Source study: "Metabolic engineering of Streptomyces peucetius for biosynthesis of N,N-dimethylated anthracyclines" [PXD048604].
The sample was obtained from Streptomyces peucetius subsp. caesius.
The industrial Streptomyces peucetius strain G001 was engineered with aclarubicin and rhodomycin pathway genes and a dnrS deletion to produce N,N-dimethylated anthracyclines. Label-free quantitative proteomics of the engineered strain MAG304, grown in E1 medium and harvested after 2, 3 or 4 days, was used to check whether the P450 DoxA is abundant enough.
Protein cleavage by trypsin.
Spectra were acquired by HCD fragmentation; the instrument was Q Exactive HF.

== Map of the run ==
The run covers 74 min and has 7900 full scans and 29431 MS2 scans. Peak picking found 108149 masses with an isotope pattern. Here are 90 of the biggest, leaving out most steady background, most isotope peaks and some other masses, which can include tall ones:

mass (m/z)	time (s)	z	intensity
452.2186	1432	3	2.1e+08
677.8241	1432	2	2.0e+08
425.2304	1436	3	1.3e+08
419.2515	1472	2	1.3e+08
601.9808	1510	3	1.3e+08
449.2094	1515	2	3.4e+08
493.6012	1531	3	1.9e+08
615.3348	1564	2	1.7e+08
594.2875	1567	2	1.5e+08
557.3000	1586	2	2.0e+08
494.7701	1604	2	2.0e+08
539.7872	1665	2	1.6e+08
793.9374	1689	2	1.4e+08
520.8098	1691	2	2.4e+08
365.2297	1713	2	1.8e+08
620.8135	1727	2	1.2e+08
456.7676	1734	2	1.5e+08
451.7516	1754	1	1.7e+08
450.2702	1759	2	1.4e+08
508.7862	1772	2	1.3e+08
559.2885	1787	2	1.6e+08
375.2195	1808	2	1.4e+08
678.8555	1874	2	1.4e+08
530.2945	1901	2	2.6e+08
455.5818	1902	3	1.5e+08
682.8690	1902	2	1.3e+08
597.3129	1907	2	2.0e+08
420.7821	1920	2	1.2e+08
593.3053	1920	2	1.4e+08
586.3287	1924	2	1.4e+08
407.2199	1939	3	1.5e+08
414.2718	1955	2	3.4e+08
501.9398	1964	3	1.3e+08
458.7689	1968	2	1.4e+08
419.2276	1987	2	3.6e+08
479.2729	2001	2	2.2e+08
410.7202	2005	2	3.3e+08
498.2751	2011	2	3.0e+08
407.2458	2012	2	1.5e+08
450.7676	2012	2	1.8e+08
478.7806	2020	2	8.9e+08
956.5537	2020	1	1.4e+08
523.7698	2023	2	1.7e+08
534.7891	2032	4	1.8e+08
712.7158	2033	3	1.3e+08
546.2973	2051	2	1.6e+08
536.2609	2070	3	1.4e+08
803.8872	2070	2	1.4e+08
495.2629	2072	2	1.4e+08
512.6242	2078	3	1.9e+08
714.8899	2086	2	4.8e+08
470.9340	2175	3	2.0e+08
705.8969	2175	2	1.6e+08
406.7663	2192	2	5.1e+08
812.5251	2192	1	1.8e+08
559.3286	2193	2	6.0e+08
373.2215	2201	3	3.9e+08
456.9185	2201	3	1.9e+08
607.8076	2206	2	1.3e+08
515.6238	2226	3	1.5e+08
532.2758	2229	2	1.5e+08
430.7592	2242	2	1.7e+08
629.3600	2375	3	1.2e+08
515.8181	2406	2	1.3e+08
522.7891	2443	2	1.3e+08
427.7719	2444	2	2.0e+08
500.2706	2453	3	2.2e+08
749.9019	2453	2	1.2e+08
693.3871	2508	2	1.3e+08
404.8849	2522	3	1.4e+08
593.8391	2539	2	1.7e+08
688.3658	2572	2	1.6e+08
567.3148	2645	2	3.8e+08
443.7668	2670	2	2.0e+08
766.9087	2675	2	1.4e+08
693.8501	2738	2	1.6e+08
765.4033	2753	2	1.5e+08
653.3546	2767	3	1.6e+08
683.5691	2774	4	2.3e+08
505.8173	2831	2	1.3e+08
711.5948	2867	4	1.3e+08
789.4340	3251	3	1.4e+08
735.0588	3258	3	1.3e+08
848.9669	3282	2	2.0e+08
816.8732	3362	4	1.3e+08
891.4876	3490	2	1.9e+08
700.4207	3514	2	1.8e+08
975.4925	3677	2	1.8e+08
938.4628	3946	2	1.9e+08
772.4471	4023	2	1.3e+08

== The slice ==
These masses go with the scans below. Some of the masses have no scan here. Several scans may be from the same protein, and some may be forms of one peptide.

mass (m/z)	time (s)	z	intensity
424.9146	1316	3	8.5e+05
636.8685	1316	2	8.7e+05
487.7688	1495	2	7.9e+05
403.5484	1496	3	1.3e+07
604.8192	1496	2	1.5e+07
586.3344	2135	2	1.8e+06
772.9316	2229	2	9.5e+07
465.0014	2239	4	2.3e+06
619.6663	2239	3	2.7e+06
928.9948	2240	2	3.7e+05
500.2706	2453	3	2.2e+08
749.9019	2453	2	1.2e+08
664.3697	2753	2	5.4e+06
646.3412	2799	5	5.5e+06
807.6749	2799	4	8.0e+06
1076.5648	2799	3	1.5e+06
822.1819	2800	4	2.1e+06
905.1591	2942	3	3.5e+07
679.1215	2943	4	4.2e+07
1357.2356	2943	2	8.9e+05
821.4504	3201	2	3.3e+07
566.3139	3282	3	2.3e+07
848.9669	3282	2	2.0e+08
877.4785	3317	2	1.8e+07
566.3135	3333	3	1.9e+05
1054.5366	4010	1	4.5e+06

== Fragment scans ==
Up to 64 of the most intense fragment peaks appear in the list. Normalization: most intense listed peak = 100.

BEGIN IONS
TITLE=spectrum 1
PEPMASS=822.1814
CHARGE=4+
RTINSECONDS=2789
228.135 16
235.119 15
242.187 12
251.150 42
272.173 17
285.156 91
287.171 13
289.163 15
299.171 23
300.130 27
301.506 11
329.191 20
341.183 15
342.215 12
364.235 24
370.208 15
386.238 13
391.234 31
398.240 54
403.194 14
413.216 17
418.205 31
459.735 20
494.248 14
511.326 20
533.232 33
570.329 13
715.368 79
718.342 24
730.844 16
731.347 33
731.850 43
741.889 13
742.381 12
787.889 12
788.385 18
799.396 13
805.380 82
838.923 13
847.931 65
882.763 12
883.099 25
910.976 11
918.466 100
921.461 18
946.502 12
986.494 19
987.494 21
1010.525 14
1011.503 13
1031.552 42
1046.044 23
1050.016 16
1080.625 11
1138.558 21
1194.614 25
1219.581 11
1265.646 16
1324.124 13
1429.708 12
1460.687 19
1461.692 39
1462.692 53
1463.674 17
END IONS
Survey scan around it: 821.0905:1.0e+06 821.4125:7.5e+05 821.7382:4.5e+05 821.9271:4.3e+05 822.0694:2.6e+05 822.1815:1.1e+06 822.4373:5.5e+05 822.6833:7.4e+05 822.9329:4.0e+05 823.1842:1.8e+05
First choice: GQVIIKPGSVTPHTEFEAQAYILSK[+58.0055]DEGGR
Chance of being right: 35%
Ions assigned: 285.156 [b3]; 398.240 [b4]; 533.232 [y5]; 418.205 [y4]; 883.099 [y24+++]; 1046.044 [b20++]; 511.326 [b5]; 341.183 [internal PGSV]; 289.163 [y3]; 370.208 [internal KPGS]; 1010.525 [b19++]; 1324.124 [y24++]; 946.502 [b18++]; 910.976 [b17++]

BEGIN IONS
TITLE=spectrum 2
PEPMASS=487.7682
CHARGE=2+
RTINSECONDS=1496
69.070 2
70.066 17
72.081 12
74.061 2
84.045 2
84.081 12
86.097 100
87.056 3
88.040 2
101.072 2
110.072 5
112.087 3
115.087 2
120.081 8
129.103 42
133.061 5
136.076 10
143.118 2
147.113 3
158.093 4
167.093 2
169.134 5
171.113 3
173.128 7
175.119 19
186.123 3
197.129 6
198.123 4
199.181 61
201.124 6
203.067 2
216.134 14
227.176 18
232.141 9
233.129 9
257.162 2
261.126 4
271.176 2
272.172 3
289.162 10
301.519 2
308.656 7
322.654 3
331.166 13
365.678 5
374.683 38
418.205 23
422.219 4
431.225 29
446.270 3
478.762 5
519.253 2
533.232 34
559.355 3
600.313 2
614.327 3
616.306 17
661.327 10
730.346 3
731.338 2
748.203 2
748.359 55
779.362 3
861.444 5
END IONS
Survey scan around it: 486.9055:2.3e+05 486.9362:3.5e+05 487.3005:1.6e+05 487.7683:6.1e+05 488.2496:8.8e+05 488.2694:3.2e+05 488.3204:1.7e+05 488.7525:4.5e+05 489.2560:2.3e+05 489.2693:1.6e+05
First choice: ILSKDEGGR
Chance of being right: 99%
Ions assigned: 86.097 [immonium L/I]; 199.181 [a2]; 748.359 [y7]; 374.683 [y7++]; 533.232 [y5]; 431.225 [y8++]; 418.205 [y4]; 175.119 [y1]; 227.176 [b2]; 216.134 [internal SK]; 331.166 [y6++]; 84.081 [immonium K-NH3]; 661.327 [y6]; 289.162 [y3]; 232.141 [y2]; 173.128 [internal LS-CO]; 201.124 [internal LS]; 478.762 [precursor-H2O++]; 861.444 [y8]; 365.678 [y7-H2O++]; 422.219 [y8-H2O++]; 198.123 [internal SK-H2O]; 158.093 [y1-NH3]; 730.346 [y7-H2O]; 112.087 [immonium R-NH3]; 322.654 [y6-NH3++]; 731.338 [y7-NH3]; 84.045 [immonium E-H2O]; 88.040 [immonium D]

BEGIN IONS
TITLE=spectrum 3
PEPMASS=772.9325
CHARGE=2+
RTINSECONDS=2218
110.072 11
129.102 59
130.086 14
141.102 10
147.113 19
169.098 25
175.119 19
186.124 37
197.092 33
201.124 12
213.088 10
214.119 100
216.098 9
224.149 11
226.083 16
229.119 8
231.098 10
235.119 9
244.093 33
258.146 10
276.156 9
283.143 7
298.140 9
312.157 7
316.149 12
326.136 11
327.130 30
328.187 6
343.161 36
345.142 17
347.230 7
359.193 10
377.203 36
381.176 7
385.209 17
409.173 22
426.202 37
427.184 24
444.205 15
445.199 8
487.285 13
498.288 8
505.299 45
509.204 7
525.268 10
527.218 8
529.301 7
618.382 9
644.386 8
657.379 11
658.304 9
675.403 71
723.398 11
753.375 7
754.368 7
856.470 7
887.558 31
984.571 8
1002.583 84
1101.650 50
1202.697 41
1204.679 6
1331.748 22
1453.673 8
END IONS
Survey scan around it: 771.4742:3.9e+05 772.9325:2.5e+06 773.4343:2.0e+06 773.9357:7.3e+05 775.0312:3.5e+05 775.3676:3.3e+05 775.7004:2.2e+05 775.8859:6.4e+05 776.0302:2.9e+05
First choice: VNETVDIVGIKTEK
Chance of being right: 99%
Ions assigned: 214.119 [b2]; 1002.583 [y9]; 675.403 [y6]; 129.102 [y1-H2O]; 1101.650 [y10]; 505.299 [y4]; 1202.697 [y11]; 186.124 [a2]; 426.202 [b4-H2O]; 377.203 [y3]; 343.161 [b3]; 244.093 [internal NE]; 197.092 [b2-NH3]; 887.558 [y8]; 327.130 [internal NET-H2O]; 427.184 [b4-NH3]; 1331.748 [y12]; 147.113 [y1]; 385.209 [internal DIVG]; 345.142 [internal NET]; 226.083 [internal NE-H2O]; 444.205 [b4]; 130.086 [y1-NH3]; 487.285 [y4-H2O]; 201.124 [internal TV]; 316.149 [internal TVD]; 326.136 [b3-NH3]; 723.398 [y13++]; 213.088 [internal ET-H2O]; 258.146 [y2-H2O]; 359.193 [y3-H2O]; 231.098 [internal ET]; 525.268 [b5-H2O]; 298.140 [internal TVD-H2O]; 216.098 [internal NE-CO]; 276.156 [y2]; 658.304 [b6]; 618.382 [y5]; 984.571 [y9-H2O]; 229.119 [internal DI]; 754.368 [b7-NH3]; 753.375 [b7-H2O]; 328.187 [internal VDI]

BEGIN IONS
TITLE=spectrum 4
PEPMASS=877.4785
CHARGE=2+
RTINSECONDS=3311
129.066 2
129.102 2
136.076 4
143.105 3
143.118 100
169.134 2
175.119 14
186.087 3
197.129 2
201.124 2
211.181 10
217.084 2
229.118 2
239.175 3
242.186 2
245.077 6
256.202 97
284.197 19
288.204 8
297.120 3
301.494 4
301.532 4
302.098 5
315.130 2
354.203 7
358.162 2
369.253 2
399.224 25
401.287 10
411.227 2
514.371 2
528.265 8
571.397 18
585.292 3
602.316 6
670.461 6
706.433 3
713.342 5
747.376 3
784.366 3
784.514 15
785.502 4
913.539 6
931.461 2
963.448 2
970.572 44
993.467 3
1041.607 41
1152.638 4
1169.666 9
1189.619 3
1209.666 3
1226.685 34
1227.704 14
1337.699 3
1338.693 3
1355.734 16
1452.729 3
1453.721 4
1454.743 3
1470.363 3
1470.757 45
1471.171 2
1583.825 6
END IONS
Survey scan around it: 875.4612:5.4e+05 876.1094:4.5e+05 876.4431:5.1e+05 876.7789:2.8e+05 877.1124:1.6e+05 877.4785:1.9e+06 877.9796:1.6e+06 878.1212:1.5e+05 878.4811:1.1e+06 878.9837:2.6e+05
First choice: [+57.0215]-LLDEGQAGENVGLLLR
Chance of being right: 65%
Ions assigned: 143.118 [a1]; 256.202 [a2]; 1470.757 [y14]; 970.572 [y9]; 1041.607 [y10]; 1226.685 [y12]; 399.224 [b3]; 284.197 [b2]; 571.397 [y5]; 1355.734 [y13]; 175.119 [y1]; 401.287 [y3]; 1169.666 [y11]; 288.204 [y2]; 528.265 [b4]; 245.077 [internal DE]; 913.539 [y8]; 670.461 [y6]; 713.342 [b6]; 302.098 [internal DEG]; 1152.638 [y11-NH3]; 1453.721 [y14-NH3]; 297.120 [internal EGQ-H2O]; 1338.693 [y13-NH3]; 585.292 [b5]; 1209.666 [y12-NH3]; 186.087 [internal GQ]; 514.371 [y4]; 129.066 [internal AG]; 217.084 [internal DE-CO]; 315.130 [internal EGQ]; 229.118 [internal LD]; 358.162 [internal LDE]; 201.124 [internal LD-CO]

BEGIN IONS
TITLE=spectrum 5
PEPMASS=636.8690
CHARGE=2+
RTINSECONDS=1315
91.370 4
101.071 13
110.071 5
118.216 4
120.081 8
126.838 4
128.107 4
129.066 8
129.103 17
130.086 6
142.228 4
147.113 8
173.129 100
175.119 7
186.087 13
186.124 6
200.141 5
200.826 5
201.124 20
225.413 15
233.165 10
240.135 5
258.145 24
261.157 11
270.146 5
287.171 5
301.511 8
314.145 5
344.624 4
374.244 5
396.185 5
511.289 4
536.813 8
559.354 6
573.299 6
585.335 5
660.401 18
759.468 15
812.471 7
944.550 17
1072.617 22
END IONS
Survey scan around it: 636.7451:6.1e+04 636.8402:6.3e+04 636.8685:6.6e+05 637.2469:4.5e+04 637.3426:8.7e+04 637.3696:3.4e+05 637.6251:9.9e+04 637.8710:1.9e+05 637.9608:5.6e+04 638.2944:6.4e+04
First choice: TVGAGQVTK[+57.0215]INK
Chance of being right: 90%
Ions assigned: 173.129 [a2]; 258.145 [b3]; 1072.617 [y10]; 201.124 [b2]; 660.401 [y5]; 944.550 [y8]; 129.103 [y1-H2O]; 759.468 [y6]; 186.087 [internal GQ]; 101.071 [immonium Q]; 261.157 [y2]; 147.113 [y1]; 536.813 [y10++]; 129.066 [internal GA]; 559.354 [y4]; 130.086 [y1-NH3]; 314.145 [internal GAGQ]; 374.244 [y3]; 287.171 [internal TK[+57.0215]]; 240.135 [b3-H2O]

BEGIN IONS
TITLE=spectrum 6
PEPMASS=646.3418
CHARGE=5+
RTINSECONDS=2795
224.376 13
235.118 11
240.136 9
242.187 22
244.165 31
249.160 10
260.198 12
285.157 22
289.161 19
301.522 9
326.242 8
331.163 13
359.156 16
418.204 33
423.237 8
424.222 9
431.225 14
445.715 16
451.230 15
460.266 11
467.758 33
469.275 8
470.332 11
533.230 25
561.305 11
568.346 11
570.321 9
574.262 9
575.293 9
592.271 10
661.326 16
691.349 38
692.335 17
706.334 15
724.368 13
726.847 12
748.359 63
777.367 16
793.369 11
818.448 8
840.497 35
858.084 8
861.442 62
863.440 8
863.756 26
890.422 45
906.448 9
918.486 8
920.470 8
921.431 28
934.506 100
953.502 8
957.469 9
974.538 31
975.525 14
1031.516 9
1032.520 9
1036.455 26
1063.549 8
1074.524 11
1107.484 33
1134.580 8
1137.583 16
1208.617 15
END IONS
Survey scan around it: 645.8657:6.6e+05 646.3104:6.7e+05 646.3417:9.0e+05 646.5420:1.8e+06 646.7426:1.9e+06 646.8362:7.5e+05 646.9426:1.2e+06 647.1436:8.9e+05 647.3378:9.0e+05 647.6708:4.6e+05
Against scan 2, the neutral mass is about 2253.15 Da heavier. The peaks in common include scan 2's y3, y4, y5, y6, y6++, y7, y8 and y8++.
First choice: GQVIIKPGSVTPHTEFEAQAYILSKDEGGR
Chance of being right: 90%
Ions assigned: 748.359 [y7]; 861.442 [y8]; 418.204 [y4]; 974.538 [y9]; 863.756 [y24+++]; 533.230 [y5]; 285.157 [b3]; 289.161 [y3]; 661.326 [y6]; 1137.583 [y10]; 1208.617 [y11]; 431.225 [y8++]; 331.163 [y6++]; 1074.524 [y19++]; 957.469 [y17++]; 906.448 [y25+++]; 326.242 [internal VII]
Another precursor seems to contribute: ALADGSAMDVWR, charge 2, m/z 646.31; its peaks: 460.266 [y3]; 575.293 [y4]; 706.334 [y5]; 777.367 [y6]; 1036.455 [y9]; 1107.484 [y10]

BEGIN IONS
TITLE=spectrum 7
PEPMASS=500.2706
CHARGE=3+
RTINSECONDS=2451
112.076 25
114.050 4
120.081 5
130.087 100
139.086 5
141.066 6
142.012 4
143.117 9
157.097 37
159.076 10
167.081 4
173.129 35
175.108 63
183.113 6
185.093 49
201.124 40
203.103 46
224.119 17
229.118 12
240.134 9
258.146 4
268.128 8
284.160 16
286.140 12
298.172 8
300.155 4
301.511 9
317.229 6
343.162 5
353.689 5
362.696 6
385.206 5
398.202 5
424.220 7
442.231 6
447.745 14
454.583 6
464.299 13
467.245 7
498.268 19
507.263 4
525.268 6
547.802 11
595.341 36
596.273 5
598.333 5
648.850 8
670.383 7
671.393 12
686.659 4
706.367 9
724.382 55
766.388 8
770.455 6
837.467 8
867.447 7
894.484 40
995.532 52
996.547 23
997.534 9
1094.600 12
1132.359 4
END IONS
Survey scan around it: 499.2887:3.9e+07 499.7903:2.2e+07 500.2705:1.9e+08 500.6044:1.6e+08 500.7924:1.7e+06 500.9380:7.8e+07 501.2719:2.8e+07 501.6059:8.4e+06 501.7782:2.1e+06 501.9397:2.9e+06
First choice: TTTTVTGIEMFR[+14.0157]K
Chance of being right: 75%
Alternatives: TTTTVTGIEMFRK[+14.0157] (15%)
Ions assigned (first sequence): 130.087 [y1-NH3]; 175.108 [a2]; 724.382 [y5]; 995.532 [y8]; 185.093 [b2-H2O]; 203.103 [b2]; 894.484 [y7]; 201.124 [internal TV]; 595.341 [y4]; 173.129 [internal TV-CO]; 498.268 [y8++]; 447.745 [y7++]; 464.299 [y3]; 286.140 [b3-H2O]; 1094.600 [y9]; 547.802 [y9++]; 159.076 [internal TG]; 706.367 [y5-H2O]; 240.134 [internal VTG-H2O]; 648.850 [y11++]; 298.172 [y4++]; 837.467 [y6]; 141.066 [internal TG-H2O]; 183.113 [internal TV-H2O]; 362.696 [y5++]; 317.229 [y2]; 353.689 [y5-H2O++]; 598.333 [y10++]; 120.081 [immonium F]; 300.155 [internal GIE]; 258.146 [internal VTG]

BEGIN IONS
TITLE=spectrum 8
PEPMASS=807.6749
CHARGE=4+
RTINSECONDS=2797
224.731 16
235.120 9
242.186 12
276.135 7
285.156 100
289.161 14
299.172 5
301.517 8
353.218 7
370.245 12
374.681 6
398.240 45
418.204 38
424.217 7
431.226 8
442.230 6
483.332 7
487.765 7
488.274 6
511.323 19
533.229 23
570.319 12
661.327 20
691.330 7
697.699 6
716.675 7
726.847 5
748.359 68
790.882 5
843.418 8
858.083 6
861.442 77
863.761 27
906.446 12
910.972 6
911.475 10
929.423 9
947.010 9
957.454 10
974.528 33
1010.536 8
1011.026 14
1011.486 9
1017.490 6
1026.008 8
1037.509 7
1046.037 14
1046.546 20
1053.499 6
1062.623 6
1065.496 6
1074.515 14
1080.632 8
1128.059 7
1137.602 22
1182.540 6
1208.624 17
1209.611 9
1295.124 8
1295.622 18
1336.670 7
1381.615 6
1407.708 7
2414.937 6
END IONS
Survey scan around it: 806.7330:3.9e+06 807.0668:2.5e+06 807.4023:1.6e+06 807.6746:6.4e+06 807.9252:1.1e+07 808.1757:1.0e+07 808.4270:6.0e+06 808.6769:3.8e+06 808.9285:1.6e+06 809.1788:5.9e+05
Same neutral mass as scan 6, at another charge and at about the same time. Shared peaks include that scan's y8++, y9, y10, y11, y17++, y19++, y24+++ and y25+++.
First choice: GQVIIKPGSVTPHTEFEAQAYILSKDEGGR
Chance of being right: 99%
Ions assigned: 285.156 [b3]; 861.442 [y8]; 748.359 [y7]; 398.240 [b4]; 418.204 [y4]; 974.528 [y9]; 863.761 [y24+++]; 533.229 [y5]; 1137.602 [y10]; 661.327 [y6]; 1046.546 [b20++ M+1]; 511.323 [b5]; 1295.622 [y24++ M+1]; 1208.624 [y11]; 1046.037 [b20++]; 1074.515 [y19++]; 289.161 [y3]; 906.446 [y25+++]; 242.186 [internal IK]; 370.245 [a4]; 957.454 [y17++]; 911.475 [b17++ M+1]; 235.120 [internal PH]; 1080.632 [b11]; 431.226 [y8++]; 1010.536 [b19++]; 1295.124 [y24++]; 843.418 [y8-H2O]; 1026.008 [y18++]; 716.675 [y19+++]; 1336.670 [y12]; 1407.708 [y13]; 487.765 [y9++]; 1017.490 [y18-NH3++]; 697.699 [b20+++]; 374.681 [y7++]; 1065.496 [y19-H2O++]; 442.230 [internal PGSVT]; 910.972 [b17++]; 1062.623 [b11-H2O]

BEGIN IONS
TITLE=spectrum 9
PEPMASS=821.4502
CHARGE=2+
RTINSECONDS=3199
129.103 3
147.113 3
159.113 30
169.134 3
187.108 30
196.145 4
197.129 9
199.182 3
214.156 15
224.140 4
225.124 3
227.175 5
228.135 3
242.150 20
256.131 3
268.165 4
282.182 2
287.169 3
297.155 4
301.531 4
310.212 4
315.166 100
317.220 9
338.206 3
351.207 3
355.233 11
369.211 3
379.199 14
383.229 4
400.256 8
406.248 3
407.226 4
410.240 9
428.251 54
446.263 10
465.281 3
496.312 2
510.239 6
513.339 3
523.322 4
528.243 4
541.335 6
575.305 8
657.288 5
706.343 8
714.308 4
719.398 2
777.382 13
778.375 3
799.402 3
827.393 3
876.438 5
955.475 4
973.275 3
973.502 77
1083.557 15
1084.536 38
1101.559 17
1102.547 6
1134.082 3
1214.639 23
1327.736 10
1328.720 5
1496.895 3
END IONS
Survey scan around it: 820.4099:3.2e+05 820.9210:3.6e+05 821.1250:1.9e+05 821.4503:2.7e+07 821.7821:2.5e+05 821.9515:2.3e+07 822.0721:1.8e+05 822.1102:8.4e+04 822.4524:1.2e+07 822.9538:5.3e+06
First choice: SVQLIQPVAMEEGLK
Chance of being right: 99%
Ions assigned: 315.166 [b3]; 973.502 [y9]; 428.251 [b4]; 1084.536 [y10-NH3]; 187.108 [b2]; 159.113 [a2]; 1214.639 [y11]; 242.150 [internal QL]; 1101.559 [y10]; 214.156 [internal QL-CO]; 1083.557 [y10-H2O]; 777.382 [y7]; 355.233 [internal QLI]; 446.263 [y4]; 1327.736 [y12]; 197.129 [internal PV]; 410.240 [b4-H2O]; 317.220 [y3]; 400.256 [a4]; 706.343 [y6]; 575.305 [y5]; 541.335 [b5]; 227.175 [internal LI]; 657.288 [internal PVAMEE]; 523.322 [b5-H2O]; 268.165 [internal PVA]; 297.155 [b3-H2O]; 147.113 [y1]; 169.134 [internal PV-CO]; 513.339 [a5]; 287.169 [a3]; 129.103 [y1-H2O]; 199.182 [internal LI-CO]; 228.135 [internal VQ]; 719.398 [y13-H2O++]

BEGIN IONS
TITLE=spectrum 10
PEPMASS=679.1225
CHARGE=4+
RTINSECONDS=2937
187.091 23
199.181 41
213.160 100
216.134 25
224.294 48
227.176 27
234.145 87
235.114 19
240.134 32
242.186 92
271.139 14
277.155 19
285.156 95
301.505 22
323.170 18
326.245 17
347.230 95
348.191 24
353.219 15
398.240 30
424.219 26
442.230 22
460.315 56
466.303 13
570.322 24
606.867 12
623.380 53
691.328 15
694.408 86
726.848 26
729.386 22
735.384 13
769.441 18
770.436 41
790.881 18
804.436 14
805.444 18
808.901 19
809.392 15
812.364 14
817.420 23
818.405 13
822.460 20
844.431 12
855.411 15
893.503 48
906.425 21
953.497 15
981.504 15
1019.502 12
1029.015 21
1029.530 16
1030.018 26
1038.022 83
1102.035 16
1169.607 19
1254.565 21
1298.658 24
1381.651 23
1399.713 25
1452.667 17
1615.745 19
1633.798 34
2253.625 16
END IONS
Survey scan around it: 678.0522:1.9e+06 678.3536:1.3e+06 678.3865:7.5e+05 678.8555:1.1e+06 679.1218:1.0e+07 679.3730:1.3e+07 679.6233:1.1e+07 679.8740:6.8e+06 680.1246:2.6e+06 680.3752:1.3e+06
Compared with scan 8, the neutral mass is about 514.21 Da lighter. The peaks in common include scan 8's b3 and b4. Moved by the same mass: that scan's y7 to 234.145 (y2 here), y8 to 347.230 (y3 here), y9 to 460.315 (y4 here), y10 to 623.380 (y5 here), y11 to 694.408 (y6 here).
First choice: GQVIIKPGSVTPHTEFEAQAYILSK
Chance of being right: 99%
Ions assigned: 213.160 [internal VI]; 285.156 [b3]; 347.230 [y3]; 242.186 [internal IK]; 234.145 [y2]; 694.408 [y6]; 1038.022 [y19++]; 460.315 [y4]; 623.380 [y5]; 893.503 [y8]; 199.181 [internal II-CO]; 1633.798 [y14]; 398.240 [b4]; 227.176 [internal II]; 216.134 [y2-H2O]; 1399.713 [y12]; 1298.658 [y11]; 348.191 [internal AYI]; 817.420 [y14++]; 442.230 [internal PGSVT]; 1029.015 [y19-H2O++]; 822.460 [y7]; 277.155 [internal YI]; 808.901 [y14-NH3++]; 1169.607 [y10]; 805.444 [y7-NH3]; 326.245 [internal VII]; 1029.530 [y19-NH3++]; 271.139 [internal AQA]

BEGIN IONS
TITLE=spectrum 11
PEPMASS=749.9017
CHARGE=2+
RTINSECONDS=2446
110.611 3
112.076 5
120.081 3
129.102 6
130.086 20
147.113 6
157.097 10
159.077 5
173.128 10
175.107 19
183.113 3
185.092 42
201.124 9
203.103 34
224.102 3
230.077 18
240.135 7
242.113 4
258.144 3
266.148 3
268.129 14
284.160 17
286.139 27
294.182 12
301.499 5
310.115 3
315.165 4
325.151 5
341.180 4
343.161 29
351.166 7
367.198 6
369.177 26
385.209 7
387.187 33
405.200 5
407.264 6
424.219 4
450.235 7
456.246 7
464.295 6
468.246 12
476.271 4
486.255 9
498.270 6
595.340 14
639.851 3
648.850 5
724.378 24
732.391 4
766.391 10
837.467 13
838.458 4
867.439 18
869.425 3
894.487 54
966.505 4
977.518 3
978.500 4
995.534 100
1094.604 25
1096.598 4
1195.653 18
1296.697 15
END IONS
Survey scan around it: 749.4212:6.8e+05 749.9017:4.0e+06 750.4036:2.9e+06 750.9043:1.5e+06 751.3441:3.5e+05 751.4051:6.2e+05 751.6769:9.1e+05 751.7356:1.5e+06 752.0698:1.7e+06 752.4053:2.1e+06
First choice: TTTTVTGIEMFR[+14.0157]K
Chance of being right: 85%
Ions assigned: 995.534 [y8]; 894.487 [y7]; 185.092 [b2-H2O]; 203.103 [b2]; 387.187 [b4-H2O]; 286.139 [b3-H2O]; 1094.604 [y9]; 724.378 [y5]; 130.086 [y1-NH3]; 175.107 [a2]; 1195.653 [y10]; 1296.697 [y11]; 595.340 [y4]; 837.467 [y6]; 173.128 [internal TV-CO]; 201.124 [internal TV]; 486.255 [b5-H2O]; 240.135 [internal VTG-H2O]; 498.270 [y8++]; 464.295 [y3]; 129.102 [y1-H2O]; 147.113 [y1]; 648.850 [y11++]; 405.200 [b4]; 159.077 [internal TG]; 978.500 [y8-NH3]; 258.144 [internal VTG]; 120.081 [immonium F]; 183.113 [internal TV-H2O]; 977.518 [y8-H2O]; 639.851 [y11-H2O++]

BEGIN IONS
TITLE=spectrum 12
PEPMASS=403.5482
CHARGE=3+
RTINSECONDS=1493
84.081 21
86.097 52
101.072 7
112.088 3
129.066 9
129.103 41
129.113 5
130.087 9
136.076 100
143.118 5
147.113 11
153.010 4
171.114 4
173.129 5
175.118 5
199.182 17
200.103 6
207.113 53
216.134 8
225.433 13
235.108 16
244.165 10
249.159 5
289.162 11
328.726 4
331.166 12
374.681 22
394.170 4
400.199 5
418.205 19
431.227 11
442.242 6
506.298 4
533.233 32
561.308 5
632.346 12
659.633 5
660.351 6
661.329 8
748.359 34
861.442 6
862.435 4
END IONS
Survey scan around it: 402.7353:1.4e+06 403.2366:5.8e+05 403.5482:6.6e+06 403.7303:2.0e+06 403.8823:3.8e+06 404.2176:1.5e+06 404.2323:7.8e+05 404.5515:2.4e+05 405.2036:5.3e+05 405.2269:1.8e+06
Relative to scan 2, this peptide measures about 234.10 Da heavier. The two peak together, so the shorter may have broken off the longer in the ion source. Recurring here: that scan's y4, y5, y6, y6++, y7, y7++, y8 and y8++.
First choice: AYILSKDEGGR
Chance of being right: 99%
Ions assigned: 136.076 [immonium Y]; 207.113 [a2]; 86.097 [immonium L/I]; 748.359 [y7]; 533.233 [y5]; 374.681 [y7++]; 84.081 [immonium K-NH3]; 418.205 [y4]; 235.108 [b2]; 331.166 [y6++]; 289.162 [y3]; 431.227 [y8++]; 216.134 [internal SK]; 661.329 [y6]; 861.442 [y8]; 129.113 [immonium R]; 175.118 [y1]; 400.199 [y4-H2O]; 112.088 [immonium R-NH3]

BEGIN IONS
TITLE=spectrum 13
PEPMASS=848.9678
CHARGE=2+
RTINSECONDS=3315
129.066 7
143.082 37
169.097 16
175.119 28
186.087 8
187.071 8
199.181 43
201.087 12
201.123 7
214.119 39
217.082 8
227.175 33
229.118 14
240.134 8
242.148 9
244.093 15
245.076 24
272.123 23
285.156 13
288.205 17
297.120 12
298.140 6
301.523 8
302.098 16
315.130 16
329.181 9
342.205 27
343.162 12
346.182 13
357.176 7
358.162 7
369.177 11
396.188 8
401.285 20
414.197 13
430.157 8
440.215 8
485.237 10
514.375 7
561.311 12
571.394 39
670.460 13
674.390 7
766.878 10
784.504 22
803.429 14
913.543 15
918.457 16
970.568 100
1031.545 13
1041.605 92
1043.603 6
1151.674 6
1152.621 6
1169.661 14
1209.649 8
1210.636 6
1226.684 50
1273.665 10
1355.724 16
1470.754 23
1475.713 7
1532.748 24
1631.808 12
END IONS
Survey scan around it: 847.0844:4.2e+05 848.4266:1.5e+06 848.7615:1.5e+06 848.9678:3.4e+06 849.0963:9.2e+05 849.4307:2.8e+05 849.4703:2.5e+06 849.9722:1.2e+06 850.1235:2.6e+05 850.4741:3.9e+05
First choice: LLDEGQAGENVGLLLR
Chance of being right: 99%
Ions assigned: 970.568 [y9]; 1041.605 [y10]; 1226.684 [y12]; 199.181 [a2]; 214.119 [internal NV]; 571.394 [y5]; 227.175 [b2]; 175.119 [y1]; 342.205 [b3]; 245.076 [internal DE]; 1470.754 [y14]; 784.504 [y7]; 401.285 [y3]; 288.205 [y2]; 302.098 [internal DEG]; 315.130 [internal EGQ]; 1355.724 [y13]; 913.543 [y8]; 244.093 [internal EN]; 1169.661 [y11]; 229.118 [internal LD]; 670.460 [y6]; 297.120 [internal EGQ-H2O]; 343.162 [internal ENV]; 217.082 [internal DE-CO]; 186.087 [internal GQ]; 187.071 [internal EG]; 1209.649 [y12-NH3]; 430.157 [internal DEGQ]; 129.066 [internal AG]; 201.123 [internal LD-CO]; 514.375 [y4]; 358.162 [internal LDE]; 1152.621 [y11-NH3]

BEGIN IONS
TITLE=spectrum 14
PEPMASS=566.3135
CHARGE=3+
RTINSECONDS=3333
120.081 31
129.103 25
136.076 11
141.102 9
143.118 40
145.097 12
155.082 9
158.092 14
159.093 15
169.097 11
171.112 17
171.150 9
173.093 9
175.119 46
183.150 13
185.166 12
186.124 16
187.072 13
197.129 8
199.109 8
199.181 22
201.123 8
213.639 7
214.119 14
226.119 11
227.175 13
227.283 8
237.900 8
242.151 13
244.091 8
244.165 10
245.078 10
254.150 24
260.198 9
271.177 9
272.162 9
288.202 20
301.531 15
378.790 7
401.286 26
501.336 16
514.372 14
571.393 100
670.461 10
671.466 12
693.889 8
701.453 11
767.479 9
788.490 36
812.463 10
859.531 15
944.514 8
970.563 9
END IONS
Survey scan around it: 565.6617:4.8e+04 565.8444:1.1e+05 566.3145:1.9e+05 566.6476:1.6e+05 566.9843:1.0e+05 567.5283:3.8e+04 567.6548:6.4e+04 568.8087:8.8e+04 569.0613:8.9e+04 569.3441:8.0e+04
Same neutral mass as scan 13, in a different charge state and at about the same time. The peaks in common include scan 13's b2, y1, y2, y3, y4, y5, y6 and y9.
First choice: LLDEGQAGENVGLLLR
Chance of being right: 99%
Ions assigned: 571.393 [y5]; 175.119 [y1]; 401.286 [y3]; 199.181 [a2]; 288.202 [y2]; 514.372 [y4]; 158.092 [y1-NH3]; 227.175 [b2]; 670.461 [y6]; 970.563 [y9]; 767.479 [y7-NH3]; 271.177 [y2-NH3]
Another precursor seems to contribute: GLTASSLGALLK, charge 2, m/z 565.84; its peaks: 171.112 [b2]; 260.198 [y2]; 272.162 [b3]; 501.336 [y5]; 701.453 [y7]; 788.490 [y8]

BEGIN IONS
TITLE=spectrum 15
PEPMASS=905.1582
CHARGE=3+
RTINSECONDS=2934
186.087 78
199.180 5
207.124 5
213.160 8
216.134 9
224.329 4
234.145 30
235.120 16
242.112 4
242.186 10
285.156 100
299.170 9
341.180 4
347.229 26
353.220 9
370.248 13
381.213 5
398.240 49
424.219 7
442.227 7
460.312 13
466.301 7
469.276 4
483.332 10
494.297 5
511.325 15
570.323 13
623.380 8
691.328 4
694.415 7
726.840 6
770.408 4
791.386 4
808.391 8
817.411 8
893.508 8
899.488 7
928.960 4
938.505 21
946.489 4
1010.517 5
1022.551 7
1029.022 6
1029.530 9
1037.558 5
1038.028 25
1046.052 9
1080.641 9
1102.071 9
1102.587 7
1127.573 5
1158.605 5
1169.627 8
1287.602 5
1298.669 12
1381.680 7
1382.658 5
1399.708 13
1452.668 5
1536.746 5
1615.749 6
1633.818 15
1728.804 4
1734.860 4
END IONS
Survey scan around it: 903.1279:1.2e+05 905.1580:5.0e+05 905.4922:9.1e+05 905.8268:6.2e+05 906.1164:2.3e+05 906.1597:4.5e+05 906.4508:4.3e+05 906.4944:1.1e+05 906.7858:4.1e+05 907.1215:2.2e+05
The same neutral mass as scan 10, at another charge and at about the same time. Shared peaks include scan 10's y6, y8, y10, y11, y12, y14, y14++ and y19++.
First choice: GQVIIKPGSVTPHTEFEAQAYILSK
Chance of being right: 99%
Ions assigned: 285.156 [b3]; 186.087 [b2]; 398.240 [b4]; 234.145 [y2]; 347.229 [y3]; 1038.028 [y19++]; 235.120 [internal PH]; 1633.818 [y14]; 511.325 [b5]; 1399.708 [y12]; 370.248 [a4]; 460.312 [y4]; 1298.669 [y11]; 242.186 [internal IK]; 483.332 [a5]; 1029.530 [y19-NH3++]; 1046.052 [b20++]; 1102.071 [y20++]; 1080.641 [b11]; 216.134 [y2-H2O]; 1169.627 [y10]; 213.160 [internal VI]; 623.380 [y5]; 893.508 [y8]; 817.411 [y14++]; 442.227 [internal PGSVT]; 899.488 [precursor-NH3+++]; 1022.551 [y9]; 694.415 [y6]; 1381.680 [y12-H2O]; 1029.022 [y19-H2O++]; 381.213 [b4-NH3]; 207.124 [internal PH-CO]; 1536.746 [y13]; 494.297 [b5-NH3]; 1158.605 [y21++]; 1127.573 [b21++]; 1010.517 [b19++]; 341.180 [internal PGSV]; 242.112 [internal PGS]; 946.489 [b18++]; 1734.860 [y15]

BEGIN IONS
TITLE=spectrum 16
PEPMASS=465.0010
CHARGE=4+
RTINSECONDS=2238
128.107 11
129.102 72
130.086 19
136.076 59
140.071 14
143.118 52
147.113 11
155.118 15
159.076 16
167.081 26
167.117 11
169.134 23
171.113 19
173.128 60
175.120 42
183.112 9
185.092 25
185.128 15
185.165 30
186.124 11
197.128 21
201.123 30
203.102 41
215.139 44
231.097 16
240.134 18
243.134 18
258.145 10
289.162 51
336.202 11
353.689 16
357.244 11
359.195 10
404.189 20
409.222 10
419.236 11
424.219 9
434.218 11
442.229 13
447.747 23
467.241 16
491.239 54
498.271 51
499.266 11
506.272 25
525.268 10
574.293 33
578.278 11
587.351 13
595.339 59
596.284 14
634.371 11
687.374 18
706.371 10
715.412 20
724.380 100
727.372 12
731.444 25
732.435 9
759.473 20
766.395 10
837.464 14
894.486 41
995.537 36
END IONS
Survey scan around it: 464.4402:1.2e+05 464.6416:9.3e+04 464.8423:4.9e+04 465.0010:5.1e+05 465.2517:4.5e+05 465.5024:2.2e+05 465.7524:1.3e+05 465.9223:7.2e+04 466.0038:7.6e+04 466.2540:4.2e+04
Against scan 11, the neutral mass is about 358.19 Da heavier. Recurring here: that scan's y1, y4, y5, y6, y7, y8 and y8++.
First choice: TEKTTTTVTGIEMFR[+14.0157]K
Chance of being right: 85%
Ions assigned: 724.380 [y5]; 129.102 [y1-H2O]; 595.339 [y4]; 498.271 [y8++]; 203.102 [a2]; 894.486 [y7]; 995.537 [y8]; 447.747 [y7++]; 130.086 [y1-NH3]; 240.134 [internal VTG-H2O]; 353.689 [y5-H2O++]; 231.097 [b2]; 837.464 [y6]; 442.229 [b4-H2O]; 419.236 [y6++]; 147.113 [y1]; 578.278 [internal EMFR[+14.0157]]; 359.195 [b3]; 706.371 [y5-H2O]; 258.145 [internal VTG]

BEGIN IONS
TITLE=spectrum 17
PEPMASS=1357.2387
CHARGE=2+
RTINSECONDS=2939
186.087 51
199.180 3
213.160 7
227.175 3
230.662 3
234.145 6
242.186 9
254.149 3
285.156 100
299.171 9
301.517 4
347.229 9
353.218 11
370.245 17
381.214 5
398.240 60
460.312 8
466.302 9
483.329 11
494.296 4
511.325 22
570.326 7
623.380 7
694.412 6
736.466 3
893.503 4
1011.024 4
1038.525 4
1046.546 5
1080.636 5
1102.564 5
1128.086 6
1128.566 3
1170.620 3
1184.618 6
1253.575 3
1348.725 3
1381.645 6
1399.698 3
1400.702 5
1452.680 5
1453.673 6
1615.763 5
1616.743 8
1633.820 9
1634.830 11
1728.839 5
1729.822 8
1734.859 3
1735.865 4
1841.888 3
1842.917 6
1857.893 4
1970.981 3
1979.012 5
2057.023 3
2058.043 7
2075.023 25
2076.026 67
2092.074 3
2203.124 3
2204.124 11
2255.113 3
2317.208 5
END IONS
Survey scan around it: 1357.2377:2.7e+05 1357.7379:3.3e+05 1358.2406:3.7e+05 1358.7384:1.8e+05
The same neutral mass as scan 10, at another charge and at about the same time. Shared peaks include that scan's y2, y3, y4, y5, y6, y8, y12 and y14.
First choice: GQVIIKPGSVTPHTEFEAQAYILSK
Chance of being right: 99%
Ions assigned: 285.156 [b3]; 398.240 [b4]; 186.087 [b2]; 2075.023 [y19]; 511.325 [b5]; 370.245 [a4]; 483.329 [a5]; 1634.830 [y14 M+1]; 242.186 [internal IK]; 347.229 [y3]; 1633.820 [y14]; 460.312 [y4]; 2058.043 [y19-NH3]; 623.380 [y5]; 213.160 [internal VI]; 234.145 [y2]; 694.412 [y6]; 1080.636 [b11]; 1400.702 [y12 M+1]; 381.214 [b4-NH3]; 494.296 [b5-NH3]; 893.503 [y8]; 1735.865 [y15 M+1]; 2203.124 [y20]; 1348.725 [precursor-NH3++]; 227.175 [internal II]; 2057.023 [y19-H2O]; 199.180 [internal II-CO]; 1734.859 [y15]; 736.466 [b7]; 1399.698 [y12]

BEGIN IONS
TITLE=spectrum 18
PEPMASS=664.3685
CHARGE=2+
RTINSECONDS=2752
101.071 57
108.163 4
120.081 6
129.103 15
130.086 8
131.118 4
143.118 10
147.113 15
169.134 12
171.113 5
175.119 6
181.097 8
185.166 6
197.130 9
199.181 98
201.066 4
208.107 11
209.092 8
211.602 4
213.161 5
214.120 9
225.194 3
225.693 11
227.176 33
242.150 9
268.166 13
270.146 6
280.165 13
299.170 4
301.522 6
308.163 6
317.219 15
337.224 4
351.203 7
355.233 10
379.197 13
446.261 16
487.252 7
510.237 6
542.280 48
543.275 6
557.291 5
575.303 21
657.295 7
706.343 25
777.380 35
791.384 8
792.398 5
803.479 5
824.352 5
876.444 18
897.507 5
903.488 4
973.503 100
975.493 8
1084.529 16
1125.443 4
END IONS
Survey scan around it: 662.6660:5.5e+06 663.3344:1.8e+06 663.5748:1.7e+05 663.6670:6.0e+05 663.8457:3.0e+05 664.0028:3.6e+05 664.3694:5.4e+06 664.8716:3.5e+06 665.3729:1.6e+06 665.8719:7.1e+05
Relative to scan 9, the neutral mass is about 314.16 Da lighter. Shared peaks include scan 9's y1, y3, y4, y5, y6, y7 and y9. Shifted by that mass: scan 9's b5 to 227.176 (b2 here).
First choice: LIQPVAMEEGLK
Chance of being right: 99%
Ions assigned: 973.503 [y9]; 199.181 [a2]; 101.071 [immonium Q]; 542.280 [y10-H2O++]; 777.380 [y7]; 227.176 [b2]; 706.343 [y6]; 575.303 [y5]; 876.444 [y8]; 446.261 [y4]; 1084.529 [y10-NH3]; 129.103 [y1-H2O]; 317.219 [y3]; 147.113 [y1]; 268.166 [internal PVA]; 169.134 [internal PV-CO]; 143.118 [internal VA-CO]; 355.233 [b3]; 242.150 [internal IQ]; 197.130 [internal PV]; 130.086 [y1-NH3]; 657.295 [internal PVAMEE]; 487.252 [y9++]; 557.291 [y5-H2O]; 171.113 [internal VA]; 337.224 [b3-H2O]

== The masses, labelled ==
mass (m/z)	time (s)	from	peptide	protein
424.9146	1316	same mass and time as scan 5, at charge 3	TVGAGQVTK[+57.0215]INK	tuf
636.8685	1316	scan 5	TVGAGQVTK[+57.0215]INK	tuf
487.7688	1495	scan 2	ILSKDEGGR	tuf
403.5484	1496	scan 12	AYILSKDEGGR	tuf
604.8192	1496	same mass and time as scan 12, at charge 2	AYILSKDEGGR	tuf
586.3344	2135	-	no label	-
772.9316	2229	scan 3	VNETVDIVGIKTEK	tuf
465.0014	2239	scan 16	TEKTTTTVTGIEMFR[+14.0157]K	tuf
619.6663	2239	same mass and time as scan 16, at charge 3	TEKTTTTVTGIEMFR[+14.0157]K	tuf
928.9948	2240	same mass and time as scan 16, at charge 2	TEKTTTTVTGIEMFR[+14.0157]K	tuf
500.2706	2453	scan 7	TTTTVTGIEMFR[+14.0157]K (site uncertain)	tuf
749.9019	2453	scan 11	TTTTVTGIEMFR[+14.0157]K	tuf
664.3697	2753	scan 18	LIQPVAMEEGLK	tuf
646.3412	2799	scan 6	GQVIIKPGSVTPHTEFEAQAYILSKDEGGR	tuf
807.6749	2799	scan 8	GQVIIKPGSVTPHTEFEAQAYILSKDEGGR	tuf
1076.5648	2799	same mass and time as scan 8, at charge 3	GQVIIKPGSVTPHTEFEAQAYILSKDEGGR	tuf
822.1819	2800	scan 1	GQVIIKPGSVTPHTEFEAQAYILSK[+58.0055]DEGGR (only a guess)	tuf, if the peptide is right
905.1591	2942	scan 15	GQVIIKPGSVTPHTEFEAQAYILSK	tuf
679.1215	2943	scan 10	GQVIIKPGSVTPHTEFEAQAYILSK	tuf
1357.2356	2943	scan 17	GQVIIKPGSVTPHTEFEAQAYILSK	tuf
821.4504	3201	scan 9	SVQLIQPVAMEEGLK	tuf
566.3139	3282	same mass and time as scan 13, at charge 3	LLDEGQAGENVGLLLR	tuf
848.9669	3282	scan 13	LLDEGQAGENVGLLLR	tuf
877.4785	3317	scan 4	[+57.0215]-LLDEGQAGENVGLLLR (uncertain)	tuf, if the peptide is right
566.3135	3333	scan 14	LLDEGQAGENVGLLLR	tuf
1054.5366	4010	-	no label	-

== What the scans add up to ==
- Scans 2, 3, 5, 6, 7, 8, 9, 10, 11, 12, 13, 14, 15, 16, 17 and 18: 11 peptides of Elongation factor Tu (tuf, A0ABY6ICY7). These scans cover residues 241-283, 293-322, 363-377 and 386-397 of its 397 residues. Scans 1 and 4 may belong here too.